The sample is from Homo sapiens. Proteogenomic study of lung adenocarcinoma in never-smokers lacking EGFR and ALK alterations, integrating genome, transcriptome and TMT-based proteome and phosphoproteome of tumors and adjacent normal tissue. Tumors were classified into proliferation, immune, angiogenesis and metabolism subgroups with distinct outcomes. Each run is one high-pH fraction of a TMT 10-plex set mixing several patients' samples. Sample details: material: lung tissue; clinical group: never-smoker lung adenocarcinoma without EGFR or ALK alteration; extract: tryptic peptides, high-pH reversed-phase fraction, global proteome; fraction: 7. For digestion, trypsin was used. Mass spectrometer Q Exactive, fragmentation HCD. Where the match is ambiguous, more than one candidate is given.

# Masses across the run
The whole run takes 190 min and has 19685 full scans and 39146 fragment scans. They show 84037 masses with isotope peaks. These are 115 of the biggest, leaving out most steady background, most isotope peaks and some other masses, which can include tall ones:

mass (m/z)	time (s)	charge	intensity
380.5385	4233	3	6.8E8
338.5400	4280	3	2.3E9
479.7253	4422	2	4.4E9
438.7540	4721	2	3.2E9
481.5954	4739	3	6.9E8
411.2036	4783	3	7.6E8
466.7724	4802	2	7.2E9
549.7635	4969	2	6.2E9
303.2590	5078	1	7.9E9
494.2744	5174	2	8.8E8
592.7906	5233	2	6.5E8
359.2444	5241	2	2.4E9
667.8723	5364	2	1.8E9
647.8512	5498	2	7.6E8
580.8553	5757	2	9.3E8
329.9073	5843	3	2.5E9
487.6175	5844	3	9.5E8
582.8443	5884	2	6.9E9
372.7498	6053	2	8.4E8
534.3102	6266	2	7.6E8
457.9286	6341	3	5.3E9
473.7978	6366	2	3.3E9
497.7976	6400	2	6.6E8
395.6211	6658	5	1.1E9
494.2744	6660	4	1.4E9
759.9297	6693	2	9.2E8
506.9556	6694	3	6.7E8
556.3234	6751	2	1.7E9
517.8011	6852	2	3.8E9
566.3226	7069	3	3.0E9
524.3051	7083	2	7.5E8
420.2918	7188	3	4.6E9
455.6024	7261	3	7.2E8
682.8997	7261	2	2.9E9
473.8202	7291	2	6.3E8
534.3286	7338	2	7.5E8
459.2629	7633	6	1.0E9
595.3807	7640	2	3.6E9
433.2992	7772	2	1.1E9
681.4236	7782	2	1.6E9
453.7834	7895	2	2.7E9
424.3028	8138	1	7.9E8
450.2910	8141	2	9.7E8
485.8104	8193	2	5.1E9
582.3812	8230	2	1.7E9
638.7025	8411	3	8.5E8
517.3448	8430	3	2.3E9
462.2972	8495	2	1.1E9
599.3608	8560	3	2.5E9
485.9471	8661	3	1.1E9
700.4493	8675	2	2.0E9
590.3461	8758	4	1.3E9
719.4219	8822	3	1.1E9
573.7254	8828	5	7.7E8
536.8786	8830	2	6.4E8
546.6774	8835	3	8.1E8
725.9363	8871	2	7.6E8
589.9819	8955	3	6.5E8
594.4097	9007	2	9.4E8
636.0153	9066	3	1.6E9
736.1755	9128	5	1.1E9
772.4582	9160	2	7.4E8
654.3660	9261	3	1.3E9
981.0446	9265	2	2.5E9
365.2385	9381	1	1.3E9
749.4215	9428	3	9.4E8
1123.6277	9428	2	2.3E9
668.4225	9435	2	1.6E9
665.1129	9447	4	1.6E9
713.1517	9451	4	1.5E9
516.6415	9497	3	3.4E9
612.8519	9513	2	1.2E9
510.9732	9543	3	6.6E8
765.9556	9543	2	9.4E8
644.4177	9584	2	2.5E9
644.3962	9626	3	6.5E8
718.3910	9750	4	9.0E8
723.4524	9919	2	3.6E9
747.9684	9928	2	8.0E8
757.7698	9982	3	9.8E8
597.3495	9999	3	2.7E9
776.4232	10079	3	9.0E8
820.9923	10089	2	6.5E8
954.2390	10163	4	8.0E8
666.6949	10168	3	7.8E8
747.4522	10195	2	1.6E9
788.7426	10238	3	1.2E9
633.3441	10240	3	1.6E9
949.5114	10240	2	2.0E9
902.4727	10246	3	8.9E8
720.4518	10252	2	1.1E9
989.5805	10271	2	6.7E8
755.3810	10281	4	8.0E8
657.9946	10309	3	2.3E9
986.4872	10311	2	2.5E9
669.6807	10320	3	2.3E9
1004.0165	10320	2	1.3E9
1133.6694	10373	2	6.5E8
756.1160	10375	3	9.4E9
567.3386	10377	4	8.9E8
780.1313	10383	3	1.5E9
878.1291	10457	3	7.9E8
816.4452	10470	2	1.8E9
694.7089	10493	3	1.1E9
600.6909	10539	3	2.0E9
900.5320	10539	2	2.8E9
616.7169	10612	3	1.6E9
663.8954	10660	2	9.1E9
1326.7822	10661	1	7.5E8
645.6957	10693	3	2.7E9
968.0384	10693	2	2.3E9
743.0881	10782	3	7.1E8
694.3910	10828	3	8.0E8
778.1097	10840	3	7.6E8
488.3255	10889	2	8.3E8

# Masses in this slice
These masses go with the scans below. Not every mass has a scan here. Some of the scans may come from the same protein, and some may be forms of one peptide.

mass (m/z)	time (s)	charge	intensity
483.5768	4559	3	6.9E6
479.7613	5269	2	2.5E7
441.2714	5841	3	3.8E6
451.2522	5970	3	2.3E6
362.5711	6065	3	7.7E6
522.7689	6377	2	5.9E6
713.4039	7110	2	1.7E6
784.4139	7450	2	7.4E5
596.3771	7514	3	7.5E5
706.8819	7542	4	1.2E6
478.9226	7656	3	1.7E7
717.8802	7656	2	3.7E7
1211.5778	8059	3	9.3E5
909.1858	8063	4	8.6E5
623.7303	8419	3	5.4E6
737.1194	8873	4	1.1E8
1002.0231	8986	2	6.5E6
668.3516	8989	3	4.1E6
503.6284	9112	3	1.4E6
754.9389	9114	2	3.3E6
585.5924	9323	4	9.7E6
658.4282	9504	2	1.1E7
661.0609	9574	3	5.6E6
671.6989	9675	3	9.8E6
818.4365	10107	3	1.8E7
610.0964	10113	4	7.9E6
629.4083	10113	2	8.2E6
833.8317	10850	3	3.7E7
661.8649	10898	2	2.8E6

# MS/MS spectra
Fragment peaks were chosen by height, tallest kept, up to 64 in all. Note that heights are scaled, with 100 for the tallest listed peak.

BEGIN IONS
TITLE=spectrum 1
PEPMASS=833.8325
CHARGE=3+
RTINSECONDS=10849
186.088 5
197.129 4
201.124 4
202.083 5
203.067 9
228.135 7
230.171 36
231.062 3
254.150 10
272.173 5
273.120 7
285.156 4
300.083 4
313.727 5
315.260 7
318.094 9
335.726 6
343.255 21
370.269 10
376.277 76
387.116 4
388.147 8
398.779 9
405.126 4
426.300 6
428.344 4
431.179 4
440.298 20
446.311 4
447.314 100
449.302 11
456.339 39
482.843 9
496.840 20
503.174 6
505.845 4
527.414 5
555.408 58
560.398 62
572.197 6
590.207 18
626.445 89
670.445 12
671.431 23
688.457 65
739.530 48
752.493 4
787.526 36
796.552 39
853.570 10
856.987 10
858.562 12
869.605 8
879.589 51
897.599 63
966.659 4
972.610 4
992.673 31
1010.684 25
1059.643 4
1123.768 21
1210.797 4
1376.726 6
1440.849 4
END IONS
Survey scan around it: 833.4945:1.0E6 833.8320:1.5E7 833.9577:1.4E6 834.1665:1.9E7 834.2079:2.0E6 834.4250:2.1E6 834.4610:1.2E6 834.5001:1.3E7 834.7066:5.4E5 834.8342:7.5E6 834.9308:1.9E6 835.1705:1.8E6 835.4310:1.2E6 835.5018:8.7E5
Explained peaks: 376.277 y1; 447.314 y2; 560.398 y3; 688.457 y4; 787.526 y5; 858.562 y6; 972.610 y7; 1059.643 y8; 1376.726 y11; 343.255 b1; 456.339 b2; 555.408 b3; 626.445 b4; 739.530 b5; 796.552 b6; 897.599 b7; 1010.684 b8; 1123.768 b9; 1210.797 b10; 1440.849 b12; 670.445 y4-H2O; 671.431 y4-NH3; 879.589 b7-H2O; 992.673 b8-H2O; 315.260 a1; 428.344 a2; 527.414 a3; 869.605 a7; 186.088 NA internal; 201.124 IS internal; 202.083 SN internal; 203.067 SD internal; 228.135 VQ internal; 231.062 DD internal; 273.120 SNA internal; 285.156 NAV internal; 300.083 SDD-H2O internal; 318.094 SDD internal; 388.147 DSNA internal; 405.126 SDDS internal; 431.179 ISDD internal; 230.171 intact tag
Candidate: [TMT6plex]-LLVALGTLISDDSNAVQLAK[TMT6plex], probability 0.99
From: Phospholipase A-2-activating protein (PLAA, Q9Y263)

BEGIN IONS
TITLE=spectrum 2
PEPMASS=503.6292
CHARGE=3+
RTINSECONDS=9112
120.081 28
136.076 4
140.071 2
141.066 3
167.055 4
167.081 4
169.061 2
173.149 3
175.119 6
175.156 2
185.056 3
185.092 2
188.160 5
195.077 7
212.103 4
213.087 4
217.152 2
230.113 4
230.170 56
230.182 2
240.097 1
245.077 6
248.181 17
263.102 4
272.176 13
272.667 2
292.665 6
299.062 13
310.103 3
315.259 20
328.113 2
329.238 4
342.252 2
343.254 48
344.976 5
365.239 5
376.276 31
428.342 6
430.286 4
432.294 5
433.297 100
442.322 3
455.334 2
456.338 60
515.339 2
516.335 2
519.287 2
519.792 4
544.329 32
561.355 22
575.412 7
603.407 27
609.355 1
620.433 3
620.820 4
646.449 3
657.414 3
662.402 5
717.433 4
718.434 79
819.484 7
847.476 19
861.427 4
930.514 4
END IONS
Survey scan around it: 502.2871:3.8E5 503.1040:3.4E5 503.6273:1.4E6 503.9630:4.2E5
Explained peaks: 376.276 y1; 433.297 y2; 217.152 y2²⁺; 561.355 y3; 662.402 y4; 343.254 b1; 456.338 b2; 603.407 b3; 718.434 b4; 847.476 b5; 544.329 y3-NH3; 272.667 y3-NH3²⁺; 930.514 b6-H2O; 315.259 a1; 428.342 a2; 575.412 a3; 819.484 a5; 212.103 TQ-H2O internal; 230.113 TQ internal; 245.077 DE internal; 263.102 FD internal; 120.081 F immonium; 230.170 intact tag
Candidate: [TMT6plex]-LLFDETQGK[TMT6plex], probability 0.99
From: Structural maintenance of chromosomes flexible hinge domain-containing protein 1 (SMCHD1, A6NHR9)

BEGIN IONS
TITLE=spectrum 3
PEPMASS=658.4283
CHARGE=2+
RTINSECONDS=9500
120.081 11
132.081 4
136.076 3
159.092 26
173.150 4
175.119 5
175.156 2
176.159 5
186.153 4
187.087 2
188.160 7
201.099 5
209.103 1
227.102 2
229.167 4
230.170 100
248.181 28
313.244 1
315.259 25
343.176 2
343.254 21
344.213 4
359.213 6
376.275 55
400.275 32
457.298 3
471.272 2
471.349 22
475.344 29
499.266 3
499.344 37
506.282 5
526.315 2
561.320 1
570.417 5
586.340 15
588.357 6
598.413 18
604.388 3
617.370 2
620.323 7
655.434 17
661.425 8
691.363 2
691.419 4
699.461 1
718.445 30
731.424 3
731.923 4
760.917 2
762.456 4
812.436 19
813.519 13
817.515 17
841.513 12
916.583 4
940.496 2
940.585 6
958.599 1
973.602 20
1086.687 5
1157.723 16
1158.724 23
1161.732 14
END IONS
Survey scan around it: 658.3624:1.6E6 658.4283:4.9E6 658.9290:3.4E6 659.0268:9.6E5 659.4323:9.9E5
Explained peaks: 376.275 y1; 475.344 y2; 661.425 y3; 718.445 y4; 817.515 y5; 916.583 y6; 973.602 y7; 343.254 b1; 400.275 b2; 499.344 b3; 598.413 b4; 655.434 b5; 841.513 b6; 940.585 b7; 315.259 a1; 471.349 a3; 570.417 a4; 813.519 a6; 343.176 VGW internal; 159.092 W immonium; 230.170 intact tag
Candidate: [TMT6plex]-IGVVGWVK[TMT6plex], probability 0.99
From: Acylphosphatase-2 (ACYP2, P14621)

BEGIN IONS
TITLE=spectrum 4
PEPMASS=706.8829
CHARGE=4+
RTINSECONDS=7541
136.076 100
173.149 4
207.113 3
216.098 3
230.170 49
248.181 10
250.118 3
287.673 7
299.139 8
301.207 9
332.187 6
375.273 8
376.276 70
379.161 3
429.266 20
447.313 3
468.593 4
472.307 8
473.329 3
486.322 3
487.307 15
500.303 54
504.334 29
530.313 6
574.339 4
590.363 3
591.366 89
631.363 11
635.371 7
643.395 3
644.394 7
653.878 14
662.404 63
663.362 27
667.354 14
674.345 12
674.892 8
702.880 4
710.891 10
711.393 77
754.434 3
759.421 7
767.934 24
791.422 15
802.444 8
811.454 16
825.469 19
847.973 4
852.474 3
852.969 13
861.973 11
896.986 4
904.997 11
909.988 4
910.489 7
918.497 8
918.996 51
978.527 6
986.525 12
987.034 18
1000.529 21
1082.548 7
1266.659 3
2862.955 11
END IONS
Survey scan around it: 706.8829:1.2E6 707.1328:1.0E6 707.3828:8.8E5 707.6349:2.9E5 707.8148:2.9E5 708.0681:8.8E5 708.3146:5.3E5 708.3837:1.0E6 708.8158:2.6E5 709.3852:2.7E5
Explained peaks: 376.276 y1; 504.334 y2; 591.366 y3; 662.404 y4; 825.469 y5; 301.207 b1; 429.266 b2; 500.303 b3; 663.362 b4; 791.422 b5; 653.878 b8²⁺; 711.393 b9²⁺; 767.934 b10²⁺; 811.454 b11²⁺; 861.973 b12²⁺; 918.996 b13²⁺; 1000.529 b14²⁺; 486.322 y2-H2O; 487.307 y2-NH3; 574.339 y3-NH3; 287.673 y3-NH3²⁺; 644.394 y4-H2O; 702.880 b9-NH3²⁺; 759.421 b10-NH3²⁺; 802.444 b11-H2O²⁺; 852.969 b12-H2O²⁺; 909.988 b13-H2O²⁺; 910.489 b13-NH3²⁺; 472.307 a3; 635.371 a4; 216.098 TN internal; 379.161 TNY internal; 530.313 GK[TMT6plex]D internal; 631.363 TGK[TMT6plex]D internal; 643.395 GK[TMT6plex]DI internal; 136.076 Y immonium; 230.170 intact tag
Candidate: [TMT6plex]-AQAYQTGK[TMT6plex]DISTNYYASQK[TMT6plex], probability 0.99
From: Endoplasmin (HSP90B1, P14625)

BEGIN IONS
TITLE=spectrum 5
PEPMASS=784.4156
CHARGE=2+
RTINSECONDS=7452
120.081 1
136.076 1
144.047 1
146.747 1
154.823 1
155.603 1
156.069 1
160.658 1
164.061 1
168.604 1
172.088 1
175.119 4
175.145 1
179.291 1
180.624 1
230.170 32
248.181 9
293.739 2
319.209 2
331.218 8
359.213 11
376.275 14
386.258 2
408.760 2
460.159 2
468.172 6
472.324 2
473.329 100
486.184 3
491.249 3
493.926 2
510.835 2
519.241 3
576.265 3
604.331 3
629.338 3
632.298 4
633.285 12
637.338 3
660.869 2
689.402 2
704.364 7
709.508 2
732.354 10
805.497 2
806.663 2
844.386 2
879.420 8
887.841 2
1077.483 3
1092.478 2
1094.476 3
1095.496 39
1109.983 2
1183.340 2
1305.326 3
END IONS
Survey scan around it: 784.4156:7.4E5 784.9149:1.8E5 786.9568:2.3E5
Explained peaks: 376.275 y1; 473.329 y2; 689.402 y4; 359.213 b1; 519.241 b2; 576.265 b3; 633.285 b4; 732.354 b5; 879.420 b6; 1095.496 b8; 1077.483 b8-H2O; 331.218 a1; 491.249 a2; 120.081 F immonium; 230.170 intact tag
Candidate: [TMT6plex]-EC[Carbamidomethyl]GGVFTDPK[TMT6plex], probability 0.99
From: Tumor necrosis factor-inducible gene 6 protein (TNFAIP6, P98066)

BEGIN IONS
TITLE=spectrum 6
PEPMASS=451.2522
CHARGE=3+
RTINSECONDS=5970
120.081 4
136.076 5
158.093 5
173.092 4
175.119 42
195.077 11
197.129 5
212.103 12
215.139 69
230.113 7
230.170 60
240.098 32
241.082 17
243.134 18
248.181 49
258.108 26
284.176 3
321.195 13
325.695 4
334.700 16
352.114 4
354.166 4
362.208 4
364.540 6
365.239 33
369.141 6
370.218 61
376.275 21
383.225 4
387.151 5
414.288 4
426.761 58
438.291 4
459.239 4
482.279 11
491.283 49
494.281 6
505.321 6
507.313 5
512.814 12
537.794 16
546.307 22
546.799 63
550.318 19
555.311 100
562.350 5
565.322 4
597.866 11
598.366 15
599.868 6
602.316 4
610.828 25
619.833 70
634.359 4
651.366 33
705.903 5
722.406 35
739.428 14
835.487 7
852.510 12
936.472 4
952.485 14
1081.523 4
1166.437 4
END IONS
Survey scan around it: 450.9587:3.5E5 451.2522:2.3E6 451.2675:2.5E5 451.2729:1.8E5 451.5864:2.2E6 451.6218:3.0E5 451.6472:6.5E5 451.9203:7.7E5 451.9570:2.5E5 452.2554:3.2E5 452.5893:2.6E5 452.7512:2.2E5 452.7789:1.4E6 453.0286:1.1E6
Explained peaks: no ion series assigned
Candidate: none found

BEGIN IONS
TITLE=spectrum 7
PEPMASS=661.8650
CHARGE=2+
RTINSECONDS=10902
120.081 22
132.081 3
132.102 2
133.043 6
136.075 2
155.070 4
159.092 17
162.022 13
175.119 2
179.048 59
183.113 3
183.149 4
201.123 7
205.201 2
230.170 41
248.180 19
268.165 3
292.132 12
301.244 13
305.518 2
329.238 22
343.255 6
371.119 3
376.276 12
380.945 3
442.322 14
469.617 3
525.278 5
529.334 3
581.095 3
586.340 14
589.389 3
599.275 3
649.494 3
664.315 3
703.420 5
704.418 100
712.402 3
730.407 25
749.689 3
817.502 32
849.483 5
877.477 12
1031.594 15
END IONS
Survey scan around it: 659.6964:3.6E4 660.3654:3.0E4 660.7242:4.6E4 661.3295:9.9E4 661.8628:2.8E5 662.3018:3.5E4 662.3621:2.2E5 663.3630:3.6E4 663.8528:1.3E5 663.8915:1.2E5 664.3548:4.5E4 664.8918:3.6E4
Explained peaks: 179.048 y1; 292.132 y2; 329.238 b1; 442.322 b2; 589.389 b3; 704.418 b4; 817.502 b5; 1031.594 b7; 301.244 a1; 120.081 F immonium; 133.043 C(cam) immonium; 230.170 intact tag
Candidate: [TMT6plex]-VIFDIVDLC[Carbamidomethyl], probability 0.99
From: Aldo-keto reductase family 1 member C3 (AKR1C3, P42330)

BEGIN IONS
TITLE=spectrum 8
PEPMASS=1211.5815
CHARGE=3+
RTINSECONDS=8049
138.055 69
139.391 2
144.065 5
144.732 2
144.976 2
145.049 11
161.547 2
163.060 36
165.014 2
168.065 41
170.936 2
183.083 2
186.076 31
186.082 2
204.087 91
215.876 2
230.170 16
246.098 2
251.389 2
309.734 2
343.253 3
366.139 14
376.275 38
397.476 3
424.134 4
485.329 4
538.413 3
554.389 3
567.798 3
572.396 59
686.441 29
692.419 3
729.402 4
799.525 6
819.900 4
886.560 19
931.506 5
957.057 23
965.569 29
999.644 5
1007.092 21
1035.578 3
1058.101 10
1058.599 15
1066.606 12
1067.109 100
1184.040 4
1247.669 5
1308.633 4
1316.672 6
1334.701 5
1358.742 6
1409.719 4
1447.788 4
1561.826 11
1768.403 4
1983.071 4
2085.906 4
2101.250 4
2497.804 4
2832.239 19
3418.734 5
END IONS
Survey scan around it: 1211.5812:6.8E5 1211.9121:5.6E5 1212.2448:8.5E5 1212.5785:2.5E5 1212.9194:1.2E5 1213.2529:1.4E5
Explained peaks: 376.275 y1; 572.396 y3; 686.441 y4; 799.525 y5; 886.560 y6; 999.644 y7; 343.253 b1; 729.402 b5; 931.506 b7; 1358.742 b11; 554.389 y3-H2O; 138.055 ox HexNAc fragment; 144.065 ox HexNAc fragment; 168.065 ox HexNAc-2H2O; 186.076 ox HexNAc-H2O; 204.087 ox HexNAc; 366.139 ox HexHexNAc; 965.569 Y0²⁺; 1067.109 Y1²⁺; 230.170 intact tag
Candidate: [TMT6plex]-LSQGN[Glycan:HexNAc2Hex8]TTLSINPVK[TMT6plex], probability 0.90
From: Cell adhesion molecule CEACAM1 (CEACAM1, P13688)

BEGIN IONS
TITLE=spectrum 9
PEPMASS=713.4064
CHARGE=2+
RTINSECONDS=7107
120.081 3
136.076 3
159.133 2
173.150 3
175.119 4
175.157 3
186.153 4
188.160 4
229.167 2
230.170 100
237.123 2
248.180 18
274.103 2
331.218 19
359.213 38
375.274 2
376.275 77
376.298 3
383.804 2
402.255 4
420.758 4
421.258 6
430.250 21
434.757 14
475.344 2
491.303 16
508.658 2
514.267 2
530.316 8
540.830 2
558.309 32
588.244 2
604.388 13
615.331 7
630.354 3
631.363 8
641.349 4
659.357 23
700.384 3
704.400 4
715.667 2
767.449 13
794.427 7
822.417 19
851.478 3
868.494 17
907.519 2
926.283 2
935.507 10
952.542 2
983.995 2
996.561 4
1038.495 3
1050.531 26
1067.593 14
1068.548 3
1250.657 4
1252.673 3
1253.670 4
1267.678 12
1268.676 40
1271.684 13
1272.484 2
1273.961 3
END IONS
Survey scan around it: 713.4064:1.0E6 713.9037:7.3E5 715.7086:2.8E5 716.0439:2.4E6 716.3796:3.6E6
Explained peaks: 376.275 y1; 491.303 y2; 604.388 y3; 767.449 y4; 868.494 y5; 434.757 y5²⁺; 996.561 y6; 1067.593 y7; 359.213 b1; 430.250 b2; 558.309 b3; 659.357 b4; 822.417 b5; 935.507 b6; 1050.531 b7; 851.478 y5-NH3; 641.349 b4-H2O; 331.218 a1; 402.255 a2; 530.316 a3; 631.363 a4; 794.427 a5; 704.400 prec-H2O²⁺; 136.076 Y immonium; 230.170 intact tag
Candidate: [TMT6plex]-EAQTYLDK[TMT6plex], probability 0.90
From: Antiviral innate immune response effector IFIT1 (IFIT1, P09914) (or a close relative)

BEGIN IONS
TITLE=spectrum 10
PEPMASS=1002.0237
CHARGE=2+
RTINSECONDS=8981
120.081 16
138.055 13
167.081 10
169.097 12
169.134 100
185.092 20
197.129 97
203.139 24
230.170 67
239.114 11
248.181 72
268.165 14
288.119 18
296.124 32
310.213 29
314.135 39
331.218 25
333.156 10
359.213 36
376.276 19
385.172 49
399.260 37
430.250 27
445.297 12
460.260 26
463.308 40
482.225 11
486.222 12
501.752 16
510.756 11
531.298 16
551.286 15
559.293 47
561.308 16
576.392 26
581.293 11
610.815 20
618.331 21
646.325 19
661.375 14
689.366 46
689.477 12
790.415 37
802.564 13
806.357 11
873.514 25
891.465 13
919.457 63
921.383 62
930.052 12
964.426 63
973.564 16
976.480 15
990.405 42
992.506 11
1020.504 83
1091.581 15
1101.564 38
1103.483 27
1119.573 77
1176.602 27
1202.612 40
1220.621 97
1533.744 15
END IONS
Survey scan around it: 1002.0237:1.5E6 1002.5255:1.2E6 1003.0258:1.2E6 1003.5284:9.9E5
Explained peaks: 203.139 y2; 399.260 y4; 331.218 b1; 460.260 b2; 561.308 b3; 618.331 b4; 689.366 b5; 790.415 b6; 919.457 b7; 1020.504 b8; 1119.573 b9; 1220.621 b10; 1533.744 b13; 1101.564 b9-H2O; 1202.612 b10-H2O; 661.375 a5; 891.465 a7; 992.506 a8; 1091.581 a9; 268.165 APV internal; 288.119 ETG internal; 296.124 PSE-H2O internal; 310.213 PVL internal; 314.135 PSE internal; 385.172 PSEA internal; 482.225 PSEAP internal; 581.293 PSEAPV internal; 230.170 intact tag
Candidate: [TMT6plex]-TETGATETVTPSEAPVLA, probability 0.99
From: Thioredoxin domain-containing protein 5 (TXNDC5, Q8NBS9)

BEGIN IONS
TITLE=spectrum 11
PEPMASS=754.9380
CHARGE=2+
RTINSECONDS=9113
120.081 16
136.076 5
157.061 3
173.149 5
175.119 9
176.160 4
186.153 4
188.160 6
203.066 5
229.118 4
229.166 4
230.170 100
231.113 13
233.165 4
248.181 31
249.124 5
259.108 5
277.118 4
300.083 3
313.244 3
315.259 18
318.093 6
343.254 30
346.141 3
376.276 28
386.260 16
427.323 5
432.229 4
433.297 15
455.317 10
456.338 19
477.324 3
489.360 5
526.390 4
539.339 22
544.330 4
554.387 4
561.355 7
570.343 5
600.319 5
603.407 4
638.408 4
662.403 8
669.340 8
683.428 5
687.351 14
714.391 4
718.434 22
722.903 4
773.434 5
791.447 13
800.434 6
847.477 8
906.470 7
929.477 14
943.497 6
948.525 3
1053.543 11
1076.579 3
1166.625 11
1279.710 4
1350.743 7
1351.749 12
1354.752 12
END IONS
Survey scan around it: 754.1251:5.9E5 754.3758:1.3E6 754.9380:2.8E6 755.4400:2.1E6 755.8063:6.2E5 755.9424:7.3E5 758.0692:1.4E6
Same neutral mass as scan 2, at another charge and at about the same time. The peaks in common include scan 2's b2, b3, b4, b5, y1, y2, y3 and y4.
Explained peaks: 376.276 y1; 433.297 y2; 561.355 y3; 662.403 y4; 791.447 y5; 906.470 y6; 1053.543 y7; 1166.625 y8; 343.254 b1; 456.338 b2; 603.407 b3; 718.434 b4; 847.477 b5; 948.525 b6; 1076.579 b7; 544.330 y3-NH3; 773.434 y5-H2O; 315.259 a1; 120.081 F immonium; 230.170 intact tag
Candidate: [TMT6plex]-LLFDETQGK[TMT6plex], probability 0.99
From: Structural maintenance of chromosomes flexible hinge domain-containing protein 1 (SMCHD1, A6NHR9)

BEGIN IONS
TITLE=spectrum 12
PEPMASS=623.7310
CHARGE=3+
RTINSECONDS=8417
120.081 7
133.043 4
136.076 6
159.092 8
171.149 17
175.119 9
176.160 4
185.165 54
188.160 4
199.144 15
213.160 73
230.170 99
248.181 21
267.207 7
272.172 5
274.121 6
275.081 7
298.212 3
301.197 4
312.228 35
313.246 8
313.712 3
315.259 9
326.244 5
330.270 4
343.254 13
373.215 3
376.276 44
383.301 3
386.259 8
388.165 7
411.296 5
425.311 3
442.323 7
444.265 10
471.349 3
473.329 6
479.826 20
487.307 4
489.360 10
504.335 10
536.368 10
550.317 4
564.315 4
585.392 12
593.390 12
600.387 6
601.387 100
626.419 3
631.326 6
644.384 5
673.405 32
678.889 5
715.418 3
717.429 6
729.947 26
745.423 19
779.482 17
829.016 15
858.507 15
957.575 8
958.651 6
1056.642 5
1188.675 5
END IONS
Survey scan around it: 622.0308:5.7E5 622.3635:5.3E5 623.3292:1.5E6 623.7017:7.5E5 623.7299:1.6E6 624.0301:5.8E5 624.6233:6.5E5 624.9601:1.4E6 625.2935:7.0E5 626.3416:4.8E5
Explained peaks: 376.276 y1; 504.335 y2; 601.387 y3; 301.197 y3²⁺; 958.651 y4; 479.826 y4²⁺; 536.368 y5²⁺; 593.390 y6²⁺; 673.405 y7²⁺; 729.947 y8²⁺; 779.482 y9²⁺; 829.016 y10²⁺; 213.160 b2; 312.228 b3; 411.296 b4; 487.307 y2-NH3; 185.165 a2; 383.301 a4; 171.149 VV-CO internal; 199.144 VV internal; 274.121 LC[Carbamidomethyl] internal; 275.081 C[Carbamidomethyl]N internal; 298.212 VVV internal; 388.165 LC[Carbamidomethyl]N internal; 471.349 LK[TMT6plex] internal; 585.392 NLK[TMT6plex] internal; 745.423 C[Carbamidomethyl]NLK[TMT6plex] internal; 133.043 C(cam) immonium; 230.170 intact tag
Candidate: LVVVLC[Carbamidomethyl]NLK[TMT6plex]PQK[TMT6plex], probability 0.99
From: Tyrosine--tRNA ligase, cytoplasmic (YARS1, P54577)

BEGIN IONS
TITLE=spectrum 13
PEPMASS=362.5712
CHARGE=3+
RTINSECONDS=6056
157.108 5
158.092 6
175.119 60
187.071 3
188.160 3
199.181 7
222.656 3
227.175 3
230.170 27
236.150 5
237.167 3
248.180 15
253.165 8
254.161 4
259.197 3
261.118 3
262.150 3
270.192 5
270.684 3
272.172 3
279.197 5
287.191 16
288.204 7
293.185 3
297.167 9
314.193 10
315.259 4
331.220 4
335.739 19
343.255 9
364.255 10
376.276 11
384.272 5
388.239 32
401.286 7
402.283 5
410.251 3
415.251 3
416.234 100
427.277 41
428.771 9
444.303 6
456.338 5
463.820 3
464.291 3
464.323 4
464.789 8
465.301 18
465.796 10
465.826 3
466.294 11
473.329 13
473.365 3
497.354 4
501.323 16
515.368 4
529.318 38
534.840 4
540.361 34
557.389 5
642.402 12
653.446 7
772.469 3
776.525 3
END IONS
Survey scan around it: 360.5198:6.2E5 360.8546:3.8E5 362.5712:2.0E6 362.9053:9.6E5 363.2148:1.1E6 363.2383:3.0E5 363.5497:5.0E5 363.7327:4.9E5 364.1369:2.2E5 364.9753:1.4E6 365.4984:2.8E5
Explained peaks: 175.119 y1; 331.220 y2; 444.303 y3; 222.656 y3²⁺; 557.389 y4; 279.197 y4²⁺; 335.739 y5²⁺; 287.191 b1; 416.234 b2; 529.318 b3; 642.402 b4; 157.108 y1-H2O; 158.092 y1-NH3; 314.193 y2-NH3; 427.277 y3-NH3; 540.361 y4-NH3; 270.684 y4-NH3²⁺; 653.446 y5-NH3; 259.197 a1; 388.239 a2; 501.323 a3; 199.181 IL-CO internal; 227.175 IL internal; 270.192 LR internal; 230.170 intact tag
Candidate: [TMT6plex]-GEILLRR, probability 0.99
From: Prostaglandin F2 receptor negative regulator (PTGFRN, Q9P2B2)

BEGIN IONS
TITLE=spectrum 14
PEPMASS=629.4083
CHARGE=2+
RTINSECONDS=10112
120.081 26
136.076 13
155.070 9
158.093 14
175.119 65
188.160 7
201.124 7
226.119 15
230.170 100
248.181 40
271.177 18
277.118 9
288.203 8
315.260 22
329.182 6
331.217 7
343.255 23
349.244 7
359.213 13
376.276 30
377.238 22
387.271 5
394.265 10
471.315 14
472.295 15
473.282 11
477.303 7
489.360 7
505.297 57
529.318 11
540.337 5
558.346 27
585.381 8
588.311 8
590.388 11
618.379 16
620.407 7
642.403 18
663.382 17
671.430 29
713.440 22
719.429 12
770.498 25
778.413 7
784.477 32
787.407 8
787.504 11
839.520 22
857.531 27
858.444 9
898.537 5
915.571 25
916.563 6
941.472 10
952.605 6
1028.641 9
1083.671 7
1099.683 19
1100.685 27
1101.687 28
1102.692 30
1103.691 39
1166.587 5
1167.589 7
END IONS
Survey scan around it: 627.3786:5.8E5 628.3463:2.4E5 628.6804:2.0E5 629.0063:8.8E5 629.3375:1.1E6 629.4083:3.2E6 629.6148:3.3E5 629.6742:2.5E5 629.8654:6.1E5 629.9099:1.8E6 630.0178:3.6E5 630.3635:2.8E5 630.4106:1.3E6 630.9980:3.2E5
Explained peaks: 175.119 y1; 288.203 y2; 787.504 y7; 915.571 y8; 343.255 b1; 471.315 b2; 558.346 b3; 671.430 b4; 770.498 b5; 857.531 b6; 158.093 y1-NH3; 271.177 y2-NH3; 898.537 y8-NH3; 540.337 b3-H2O; 839.520 b6-H2O; 952.605 b7-H2O; 315.260 a1; 620.407 prec-H2O²⁺; 329.182 QSL internal; 230.170 intact tag
Candidate: [TMT6plex]-IQSLVSILR, probability 0.99
From: H(+)/Cl(-) exchange transporter 6 (CLCN6, P51797)

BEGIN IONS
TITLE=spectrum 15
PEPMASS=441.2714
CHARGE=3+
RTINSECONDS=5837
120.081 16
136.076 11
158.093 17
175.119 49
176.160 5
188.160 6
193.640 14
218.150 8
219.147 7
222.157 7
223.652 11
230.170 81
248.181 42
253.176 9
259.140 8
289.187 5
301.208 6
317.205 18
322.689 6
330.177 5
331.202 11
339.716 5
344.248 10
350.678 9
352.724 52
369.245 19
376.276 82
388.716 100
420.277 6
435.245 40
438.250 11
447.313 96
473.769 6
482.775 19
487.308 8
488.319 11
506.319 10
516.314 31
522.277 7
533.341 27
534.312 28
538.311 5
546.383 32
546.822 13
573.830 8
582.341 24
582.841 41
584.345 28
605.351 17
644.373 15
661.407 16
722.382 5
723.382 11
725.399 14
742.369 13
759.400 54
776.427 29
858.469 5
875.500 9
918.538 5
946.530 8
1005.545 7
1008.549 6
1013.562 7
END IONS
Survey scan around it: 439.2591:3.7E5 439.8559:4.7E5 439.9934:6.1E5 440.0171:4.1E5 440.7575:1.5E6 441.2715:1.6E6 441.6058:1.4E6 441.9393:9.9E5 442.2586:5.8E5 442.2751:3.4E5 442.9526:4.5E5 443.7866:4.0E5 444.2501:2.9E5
Explained peaks: 376.276 y1; 447.313 y2; 546.383 y3; 193.640 b1²⁺; 533.341 b2; 331.202 b3²⁺; 776.427 b4; 388.716 b4²⁺; 875.500 b5; 438.250 b5²⁺; 946.530 b6; 473.769 b6²⁺; 516.314 b2-NH3; 644.373 b3-NH3; 322.689 b3-NH3²⁺; 759.400 b4-NH3; 858.469 b5-NH3; 918.538 a6; 661.407 prec²⁺; 120.081 F immonium; 230.170 intact tag
Candidate: [TMT6plex]-RFQN[Deamidated]VAK[TMT6plex], probability 0.85 or [TMT6plex]-RFQ[Deamidated]NVAK[TMT6plex], probability 0.15
Too few site-determining ions to place the modification firmly.
From: Endoplasmin (HSP90B1, P14625) (or a close relative)

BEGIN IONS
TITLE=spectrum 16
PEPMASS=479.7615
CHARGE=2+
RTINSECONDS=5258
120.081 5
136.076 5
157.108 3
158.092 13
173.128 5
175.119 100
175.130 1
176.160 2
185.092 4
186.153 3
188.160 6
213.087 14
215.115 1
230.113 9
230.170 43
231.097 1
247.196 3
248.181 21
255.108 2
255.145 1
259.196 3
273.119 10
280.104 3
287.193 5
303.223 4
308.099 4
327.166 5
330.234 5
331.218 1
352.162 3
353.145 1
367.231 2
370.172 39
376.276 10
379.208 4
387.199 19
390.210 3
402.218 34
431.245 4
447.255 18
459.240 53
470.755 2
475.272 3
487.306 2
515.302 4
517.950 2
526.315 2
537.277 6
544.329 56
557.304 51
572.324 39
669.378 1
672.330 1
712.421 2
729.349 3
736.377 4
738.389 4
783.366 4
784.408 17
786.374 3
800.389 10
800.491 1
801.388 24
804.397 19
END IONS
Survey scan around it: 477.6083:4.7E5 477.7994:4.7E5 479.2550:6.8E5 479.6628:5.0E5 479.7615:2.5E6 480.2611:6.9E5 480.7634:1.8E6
Explained peaks: 175.119 y1; 387.199 y3; 557.304 y5; 672.330 y6; 287.193 b1; 402.218 b2; 459.240 b3; 572.324 b4; 669.378 b5; 784.408 b6; 157.108 y1-H2O; 158.092 y1-NH3; 273.119 y2-NH3; 370.172 y3-NH3; 259.196 a1; 431.245 a3; 544.329 a4; 470.755 prec-H2O²⁺; 185.092 PD-CO internal; 213.087 PD internal; 230.170 intact tag
Candidate: [TMT6plex]-GDGIPDR, probability 0.95
From: Immunoglobulin lambda variable 4-3 (IGLV4-3, A0A075B6K6) (or a close relative)

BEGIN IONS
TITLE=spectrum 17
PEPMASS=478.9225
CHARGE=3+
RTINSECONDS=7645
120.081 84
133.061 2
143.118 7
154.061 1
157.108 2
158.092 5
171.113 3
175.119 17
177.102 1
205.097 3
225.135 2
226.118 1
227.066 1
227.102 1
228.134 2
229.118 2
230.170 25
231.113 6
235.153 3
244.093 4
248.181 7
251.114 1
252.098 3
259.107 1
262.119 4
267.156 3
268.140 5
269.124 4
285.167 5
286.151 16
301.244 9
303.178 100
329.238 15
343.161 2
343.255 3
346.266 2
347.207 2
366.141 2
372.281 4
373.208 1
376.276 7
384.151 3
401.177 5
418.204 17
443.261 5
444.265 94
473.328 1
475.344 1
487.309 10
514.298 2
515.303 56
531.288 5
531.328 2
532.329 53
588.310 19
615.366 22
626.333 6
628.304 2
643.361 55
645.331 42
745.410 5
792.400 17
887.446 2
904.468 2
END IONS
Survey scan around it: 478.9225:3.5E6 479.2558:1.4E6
Explained peaks: 175.119 y1; 303.178 y2; 418.204 y3; 531.288 y4; 588.310 y5; 645.331 y6; 792.400 y7; 329.238 b1; 444.265 b2; 515.303 b3; 643.361 b4; 904.468 b7; 157.108 y1-H2O; 158.092 y1-NH3; 285.167 y2-H2O; 286.151 y2-NH3; 401.177 y3-NH3; 628.304 y6-NH3; 626.333 b4-NH3; 887.446 b7-NH3; 301.244 a1; 487.309 a3; 615.366 a4; 143.118 GI-CO internal; 171.113 GI internal; 177.102 FG-CO internal; 205.097 FG internal; 228.134 GGI internal; 229.118 ID internal; 244.093 DQ internal; 262.119 FGG internal; 343.161 GGID internal; 120.081 F immonium; 230.170 intact tag
Candidate: [TMT6plex]-VDAQFGGIDQR, probability 0.99
From: Tyrosine--tRNA ligase, cytoplasmic (YARS1, P54577)

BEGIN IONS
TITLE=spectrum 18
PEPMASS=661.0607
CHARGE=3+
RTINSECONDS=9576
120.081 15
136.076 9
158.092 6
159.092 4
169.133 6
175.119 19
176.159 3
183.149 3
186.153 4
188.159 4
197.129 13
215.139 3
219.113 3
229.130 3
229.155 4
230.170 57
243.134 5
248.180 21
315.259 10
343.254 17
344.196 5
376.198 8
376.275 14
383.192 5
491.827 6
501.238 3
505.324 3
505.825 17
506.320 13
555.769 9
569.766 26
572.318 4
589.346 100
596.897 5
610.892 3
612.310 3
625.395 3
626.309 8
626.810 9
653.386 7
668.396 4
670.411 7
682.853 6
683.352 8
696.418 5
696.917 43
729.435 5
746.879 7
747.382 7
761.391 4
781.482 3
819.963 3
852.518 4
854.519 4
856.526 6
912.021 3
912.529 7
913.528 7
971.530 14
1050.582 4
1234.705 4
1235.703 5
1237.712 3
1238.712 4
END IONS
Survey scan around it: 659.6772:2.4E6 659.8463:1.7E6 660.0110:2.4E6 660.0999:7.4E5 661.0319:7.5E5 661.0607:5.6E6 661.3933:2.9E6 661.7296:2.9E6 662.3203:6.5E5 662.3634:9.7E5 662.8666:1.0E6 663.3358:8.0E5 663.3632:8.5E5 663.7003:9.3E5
Explained peaks: 175.119 y1; 589.346 y5; 761.391 y7; 971.530 y9; 819.963 y12²⁺; 343.254 b1; 506.320 b2; 653.386 b3; 505.825 b4²⁺; 610.892 b6²⁺; 696.917 b8²⁺; 158.092 y1-NH3; 229.130 y2-NH3; 376.198 y3-NH3; 572.318 y5-NH3; 315.259 a1; 625.395 a3; 169.133 PV-CO internal; 197.129 PV internal; 219.113 FA internal; 344.196 PVF internal; 383.192 PIGD internal; 668.396 YFK[TMT6plex] internal; 120.081 F immonium; 136.076 Y immonium; 230.170 intact tag
Candidate: [TMT6plex]-LYFK[TMT6plex]PIGDPVFAR, probability 0.99
From: Structural maintenance of chromosomes flexible hinge domain-containing protein 1 (SMCHD1, A6NHR9)

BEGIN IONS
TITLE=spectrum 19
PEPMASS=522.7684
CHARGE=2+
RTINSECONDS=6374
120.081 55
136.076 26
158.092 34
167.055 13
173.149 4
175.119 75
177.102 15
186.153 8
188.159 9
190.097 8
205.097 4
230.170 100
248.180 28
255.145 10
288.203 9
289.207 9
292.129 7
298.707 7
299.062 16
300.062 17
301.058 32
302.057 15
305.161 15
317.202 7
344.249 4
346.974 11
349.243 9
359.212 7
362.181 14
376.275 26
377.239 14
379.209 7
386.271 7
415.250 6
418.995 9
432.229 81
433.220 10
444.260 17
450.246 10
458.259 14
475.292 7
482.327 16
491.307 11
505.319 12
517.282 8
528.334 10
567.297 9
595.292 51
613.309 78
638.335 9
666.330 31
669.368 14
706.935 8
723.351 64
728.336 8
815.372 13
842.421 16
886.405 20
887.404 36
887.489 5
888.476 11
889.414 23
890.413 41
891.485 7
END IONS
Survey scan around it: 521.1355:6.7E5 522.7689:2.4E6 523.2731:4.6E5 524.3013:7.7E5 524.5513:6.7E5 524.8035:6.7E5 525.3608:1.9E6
Explained peaks: 175.119 y1; 379.209 y3; 450.246 y4; 613.309 y5; 728.336 y6; 317.202 b1; 432.229 b2; 595.292 b3; 666.330 b4; 723.351 b5; 158.092 y1-NH3; 305.161 y2-NH3; 362.181 y3-NH3; 433.220 y4-NH3; 289.207 a1; 567.297 a3; 638.335 a4; 177.102 GF-CO internal; 205.097 GF internal; 292.129 YAG internal; 120.081 F immonium; 136.076 Y immonium; 230.170 intact tag
Candidate: [TMT6plex]-SDYAGFR, probability 0.99
From: Structural maintenance of chromosomes flexible hinge domain-containing protein 1 (SMCHD1, A6NHR9)

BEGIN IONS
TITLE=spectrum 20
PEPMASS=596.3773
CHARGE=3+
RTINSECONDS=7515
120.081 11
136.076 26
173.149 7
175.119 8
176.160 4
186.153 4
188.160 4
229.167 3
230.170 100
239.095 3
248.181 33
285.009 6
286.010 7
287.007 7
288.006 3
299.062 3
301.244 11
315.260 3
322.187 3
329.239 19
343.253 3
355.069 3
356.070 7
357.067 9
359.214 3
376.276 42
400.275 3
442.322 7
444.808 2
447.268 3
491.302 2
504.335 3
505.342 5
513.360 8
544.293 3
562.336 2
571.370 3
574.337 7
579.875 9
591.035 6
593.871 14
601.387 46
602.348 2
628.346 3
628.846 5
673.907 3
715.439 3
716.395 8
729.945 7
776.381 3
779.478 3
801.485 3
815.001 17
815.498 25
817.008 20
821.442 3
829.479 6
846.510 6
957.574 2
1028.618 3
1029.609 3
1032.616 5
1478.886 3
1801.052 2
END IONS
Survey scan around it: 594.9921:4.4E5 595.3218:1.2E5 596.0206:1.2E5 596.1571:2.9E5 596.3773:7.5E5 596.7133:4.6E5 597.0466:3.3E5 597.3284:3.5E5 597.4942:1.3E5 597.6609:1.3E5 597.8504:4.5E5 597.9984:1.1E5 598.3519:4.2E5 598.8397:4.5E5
Relative to scan 12, the neutral mass is about 82.06 Da lighter. Recurring here: scan 12's y1, y2, y3 and y8²⁺. Shifted by that mass: that scan's b4 to 329.239 (b1 here).
Explained peaks: 376.276 y1; 504.335 y2; 601.387 y3; 729.945 y8²⁺; 329.239 b1; 442.322 b2; 602.348 b3; 716.395 b4; 829.479 b5; 593.871 b6²⁺; 301.244 a1; 801.485 a5; 230.170 intact tag
Candidate: [TMT6plex]-VLC[Carbamidomethyl]NLK[TMT6plex]PQK[TMT6plex], probability 0.99
From: Tyrosine--tRNA ligase, cytoplasmic (YARS1, P54577)

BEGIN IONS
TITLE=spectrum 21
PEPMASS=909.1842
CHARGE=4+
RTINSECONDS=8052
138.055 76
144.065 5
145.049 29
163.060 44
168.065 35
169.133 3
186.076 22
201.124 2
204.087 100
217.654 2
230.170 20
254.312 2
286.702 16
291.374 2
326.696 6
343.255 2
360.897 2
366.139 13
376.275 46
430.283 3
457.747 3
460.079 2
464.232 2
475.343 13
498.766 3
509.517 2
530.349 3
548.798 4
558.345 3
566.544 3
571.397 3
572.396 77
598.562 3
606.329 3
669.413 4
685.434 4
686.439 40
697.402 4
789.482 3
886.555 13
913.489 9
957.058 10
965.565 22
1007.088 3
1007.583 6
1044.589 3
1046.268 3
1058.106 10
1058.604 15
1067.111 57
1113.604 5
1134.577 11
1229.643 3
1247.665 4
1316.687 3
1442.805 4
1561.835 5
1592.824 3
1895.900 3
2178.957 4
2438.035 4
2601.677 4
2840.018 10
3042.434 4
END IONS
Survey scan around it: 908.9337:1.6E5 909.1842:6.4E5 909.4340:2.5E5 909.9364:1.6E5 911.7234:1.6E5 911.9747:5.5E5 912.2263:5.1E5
Explained peaks: 376.275 y1; 475.343 y2; 572.396 y3; 286.702 y3²⁺; 686.439 y4; 886.555 y6; 343.255 b1; 430.283 b2; 558.345 b3; 1044.589 b8; 669.413 y4-NH3; 913.489 b7-H2O; 1113.604 b9-H2O; 530.349 a3; 138.055 ox HexNAc fragment; 144.065 ox HexNAc fragment; 168.065 ox HexNAc-2H2O; 186.076 ox HexNAc-H2O; 204.087 ox HexNAc; 366.139 ox HexHexNAc; 965.565 Y0²⁺; 1067.111 Y1²⁺; 201.124 LS internal; 230.170 intact tag
Candidate: [TMT6plex]-LSQGN[Glycan:HexNAc2Hex8]TTLSINPVK[TMT6plex] selected as M+1, probability 0.90
From: Cell adhesion molecule CEACAM1 (CEACAM1, P13688)

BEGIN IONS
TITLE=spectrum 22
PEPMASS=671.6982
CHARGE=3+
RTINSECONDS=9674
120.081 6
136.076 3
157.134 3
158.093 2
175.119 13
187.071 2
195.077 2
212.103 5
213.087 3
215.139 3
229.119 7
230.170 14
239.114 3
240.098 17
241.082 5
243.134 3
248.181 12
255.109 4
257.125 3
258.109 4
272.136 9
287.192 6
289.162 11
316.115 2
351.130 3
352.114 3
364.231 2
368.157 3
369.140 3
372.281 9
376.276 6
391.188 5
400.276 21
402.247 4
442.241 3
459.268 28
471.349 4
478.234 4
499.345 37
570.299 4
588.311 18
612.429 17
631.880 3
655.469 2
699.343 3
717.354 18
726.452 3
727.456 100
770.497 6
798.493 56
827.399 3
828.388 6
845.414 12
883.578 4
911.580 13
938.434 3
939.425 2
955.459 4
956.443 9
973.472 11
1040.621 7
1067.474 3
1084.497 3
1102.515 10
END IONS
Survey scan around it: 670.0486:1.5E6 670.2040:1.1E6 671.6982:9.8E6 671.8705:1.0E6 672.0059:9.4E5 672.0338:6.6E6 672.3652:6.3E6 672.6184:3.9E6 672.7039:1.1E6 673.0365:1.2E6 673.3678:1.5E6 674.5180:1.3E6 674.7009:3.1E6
Explained peaks: 175.119 y1; 289.162 y2; 402.247 y3; 459.268 y4; 588.311 y5; 717.354 y6; 845.414 y7; 973.472 y8; 1102.515 y9; 287.192 b1; 400.276 b2; 499.345 b3; 612.429 b4; 727.456 b5; 798.493 b6; 911.580 b7; 1040.621 b8; 158.093 y1-NH3; 272.136 y2-NH3; 442.241 y4-NH3; 570.299 y5-H2O; 699.343 y6-H2O; 827.399 y7-H2O; 828.388 y7-NH3; 955.459 y8-H2O; 956.443 y8-NH3; 478.234 y8-H2O²⁺; 1084.497 y9-H2O; 372.281 a2; 471.349 a3; 770.497 a6; 883.578 a7; 187.071 DA internal; 215.139 LE-CO internal; 229.119 LD internal; 240.098 EQ-H2O internal; 243.134 LE internal; 257.125 QQ internal; 258.109 EQ internal; 316.115 EEG internal; 230.170 intact tag
Candidate: [TMT6plex]-GIVLDALEQQEEGINR, probability 0.99
From: PRA1 family protein 3 (ARL6IP5, O75915)

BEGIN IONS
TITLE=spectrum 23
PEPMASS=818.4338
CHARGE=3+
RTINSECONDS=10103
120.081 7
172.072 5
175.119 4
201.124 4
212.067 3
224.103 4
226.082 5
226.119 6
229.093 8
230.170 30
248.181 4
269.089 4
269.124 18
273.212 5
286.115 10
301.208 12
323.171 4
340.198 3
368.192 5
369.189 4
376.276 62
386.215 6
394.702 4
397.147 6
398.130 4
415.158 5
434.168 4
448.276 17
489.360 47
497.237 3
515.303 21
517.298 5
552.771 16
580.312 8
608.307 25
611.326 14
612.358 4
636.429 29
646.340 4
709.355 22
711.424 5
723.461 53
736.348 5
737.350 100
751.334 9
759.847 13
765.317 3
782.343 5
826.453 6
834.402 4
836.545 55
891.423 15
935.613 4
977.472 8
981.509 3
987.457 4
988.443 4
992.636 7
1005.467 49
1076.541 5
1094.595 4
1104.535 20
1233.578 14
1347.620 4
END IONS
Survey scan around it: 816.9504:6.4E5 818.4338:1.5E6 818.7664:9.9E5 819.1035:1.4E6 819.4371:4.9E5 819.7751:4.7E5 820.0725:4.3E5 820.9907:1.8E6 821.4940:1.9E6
Explained peaks: 376.276 y1; 489.360 y2; 636.429 y3; 723.461 y4; 836.545 y5; 935.613 y6; 992.636 y7; 301.208 b1; 448.276 b2; 608.307 b3; 737.350 b4; 834.402 b5; 891.423 b6; 1005.467 b7; 1104.535 b8; 1233.578 b9; 1347.620 b10; 987.457 b7-H2O; 988.443 b7-NH3; 273.212 a1; 580.312 a3; 709.355 a4; 977.472 a7; 1076.541 a8; 172.072 GN internal; 201.124 LS internal; 229.093 NN internal; 269.124 PGN internal; 286.115 NNG internal; 368.192 PGNV internal; 415.158 ENNG internal; 497.237 PGNVE internal; 120.081 F immonium; 230.170 intact tag
Candidate: [TMT6plex]-AFC[Carbamidomethyl]EPGNVENNGVLSFIK[TMT6plex], probability 0.99
From: Tyrosine--tRNA ligase, cytoplasmic (YARS1, P54577)

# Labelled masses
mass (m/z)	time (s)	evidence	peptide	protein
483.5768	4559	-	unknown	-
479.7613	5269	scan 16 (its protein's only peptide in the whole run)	[TMT6plex]-GDGIPDR	IGLV4-3 (or a close relative) (rests on one peptide)
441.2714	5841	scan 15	[TMT6plex]-RFQN[Deamidated]VAK[TMT6plex] (site uncertain)	HSP90B1 (or a close relative)
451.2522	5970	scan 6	unknown	-
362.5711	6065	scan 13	[TMT6plex]-GEILLRR	PTGFRN
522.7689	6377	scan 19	[TMT6plex]-SDYAGFR	SMCHD1
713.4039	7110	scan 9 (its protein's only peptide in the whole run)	[TMT6plex]-EAQTYLDK[TMT6plex]	IFIT1 (or a close relative) (rests on one peptide)
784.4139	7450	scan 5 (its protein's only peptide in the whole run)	[TMT6plex]-EC[Carbamidomethyl]GGVFTDPK[TMT6plex]	TNFAIP6 (rests on one peptide)
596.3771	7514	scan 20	[TMT6plex]-VLC[Carbamidomethyl]NLK[TMT6plex]PQK[TMT6plex]	YARS1
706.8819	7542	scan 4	[TMT6plex]-AQAYQTGK[TMT6plex]DISTNYYASQK[TMT6plex]	HSP90B1
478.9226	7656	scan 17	[TMT6plex]-VDAQFGGIDQR	YARS1
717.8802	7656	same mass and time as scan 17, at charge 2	[TMT6plex]-VDAQFGGIDQR	YARS1
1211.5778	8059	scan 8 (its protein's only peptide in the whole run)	[TMT6plex]-LSQGN[Glycan:HexNAc2Hex8]TTLSINPVK[TMT6plex]	CEACAM1 (rests on one peptide)
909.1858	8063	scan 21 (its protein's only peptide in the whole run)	[TMT6plex]-LSQGN[Glycan:HexNAc2Hex8]TTLSINPVK[TMT6plex] selected as M+1	CEACAM1 (rests on one peptide)
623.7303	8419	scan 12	LVVVLC[Carbamidomethyl]NLK[TMT6plex]PQK[TMT6plex]	YARS1
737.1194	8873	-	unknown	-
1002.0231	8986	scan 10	[TMT6plex]-TETGATETVTPSEAPVLA	TXNDC5
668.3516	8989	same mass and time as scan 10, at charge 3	[TMT6plex]-TETGATETVTPSEAPVLA	TXNDC5
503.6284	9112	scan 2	[TMT6plex]-LLFDETQGK[TMT6plex]	SMCHD1
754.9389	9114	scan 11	[TMT6plex]-LLFDETQGK[TMT6plex]	SMCHD1
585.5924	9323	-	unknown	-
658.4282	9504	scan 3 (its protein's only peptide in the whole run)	[TMT6plex]-IGVVGWVK[TMT6plex]	ACYP2 (rests on one peptide)
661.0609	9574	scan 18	[TMT6plex]-LYFK[TMT6plex]PIGDPVFAR	SMCHD1
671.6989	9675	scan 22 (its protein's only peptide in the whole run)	[TMT6plex]-GIVLDALEQQEEGINR	ARL6IP5 (rests on one peptide)
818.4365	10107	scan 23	[TMT6plex]-AFC[Carbamidomethyl]EPGNVENNGVLSFIK[TMT6plex]	YARS1
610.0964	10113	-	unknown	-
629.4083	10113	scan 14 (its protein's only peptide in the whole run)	[TMT6plex]-IQSLVSILR	CLCN6 (rests on one peptide)
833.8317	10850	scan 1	[TMT6plex]-LLVALGTLISDDSNAVQLAK[TMT6plex]	PLAA
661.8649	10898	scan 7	[TMT6plex]-VIFDIVDLC[Carbamidomethyl]	AKR1C3

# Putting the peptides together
- Scans 2, 11, 18 and 19: 3 peptides of Structural maintenance of chromosomes flexible hinge domain-containing protein 1 (SMCHD1, A6NHR9). These scans cover residues 51-57, 169-177 and 1799-1811 of its 2005 residues.
- Scans 4 and 15: 2 peptides of Endoplasmin (HSP90B1, P14625). These scans cover residues 587-593 and 664-682 of its 803 residues. 1 of the peptides could also come from a close relative.
- Scans 12, 17, 20 and 23: 4 peptides of Tyrosine--tRNA ligase, cytoplasmic (YARS1, P54577). These scans cover residues 179-189, 248-265 and 419-430 of its 528 residues.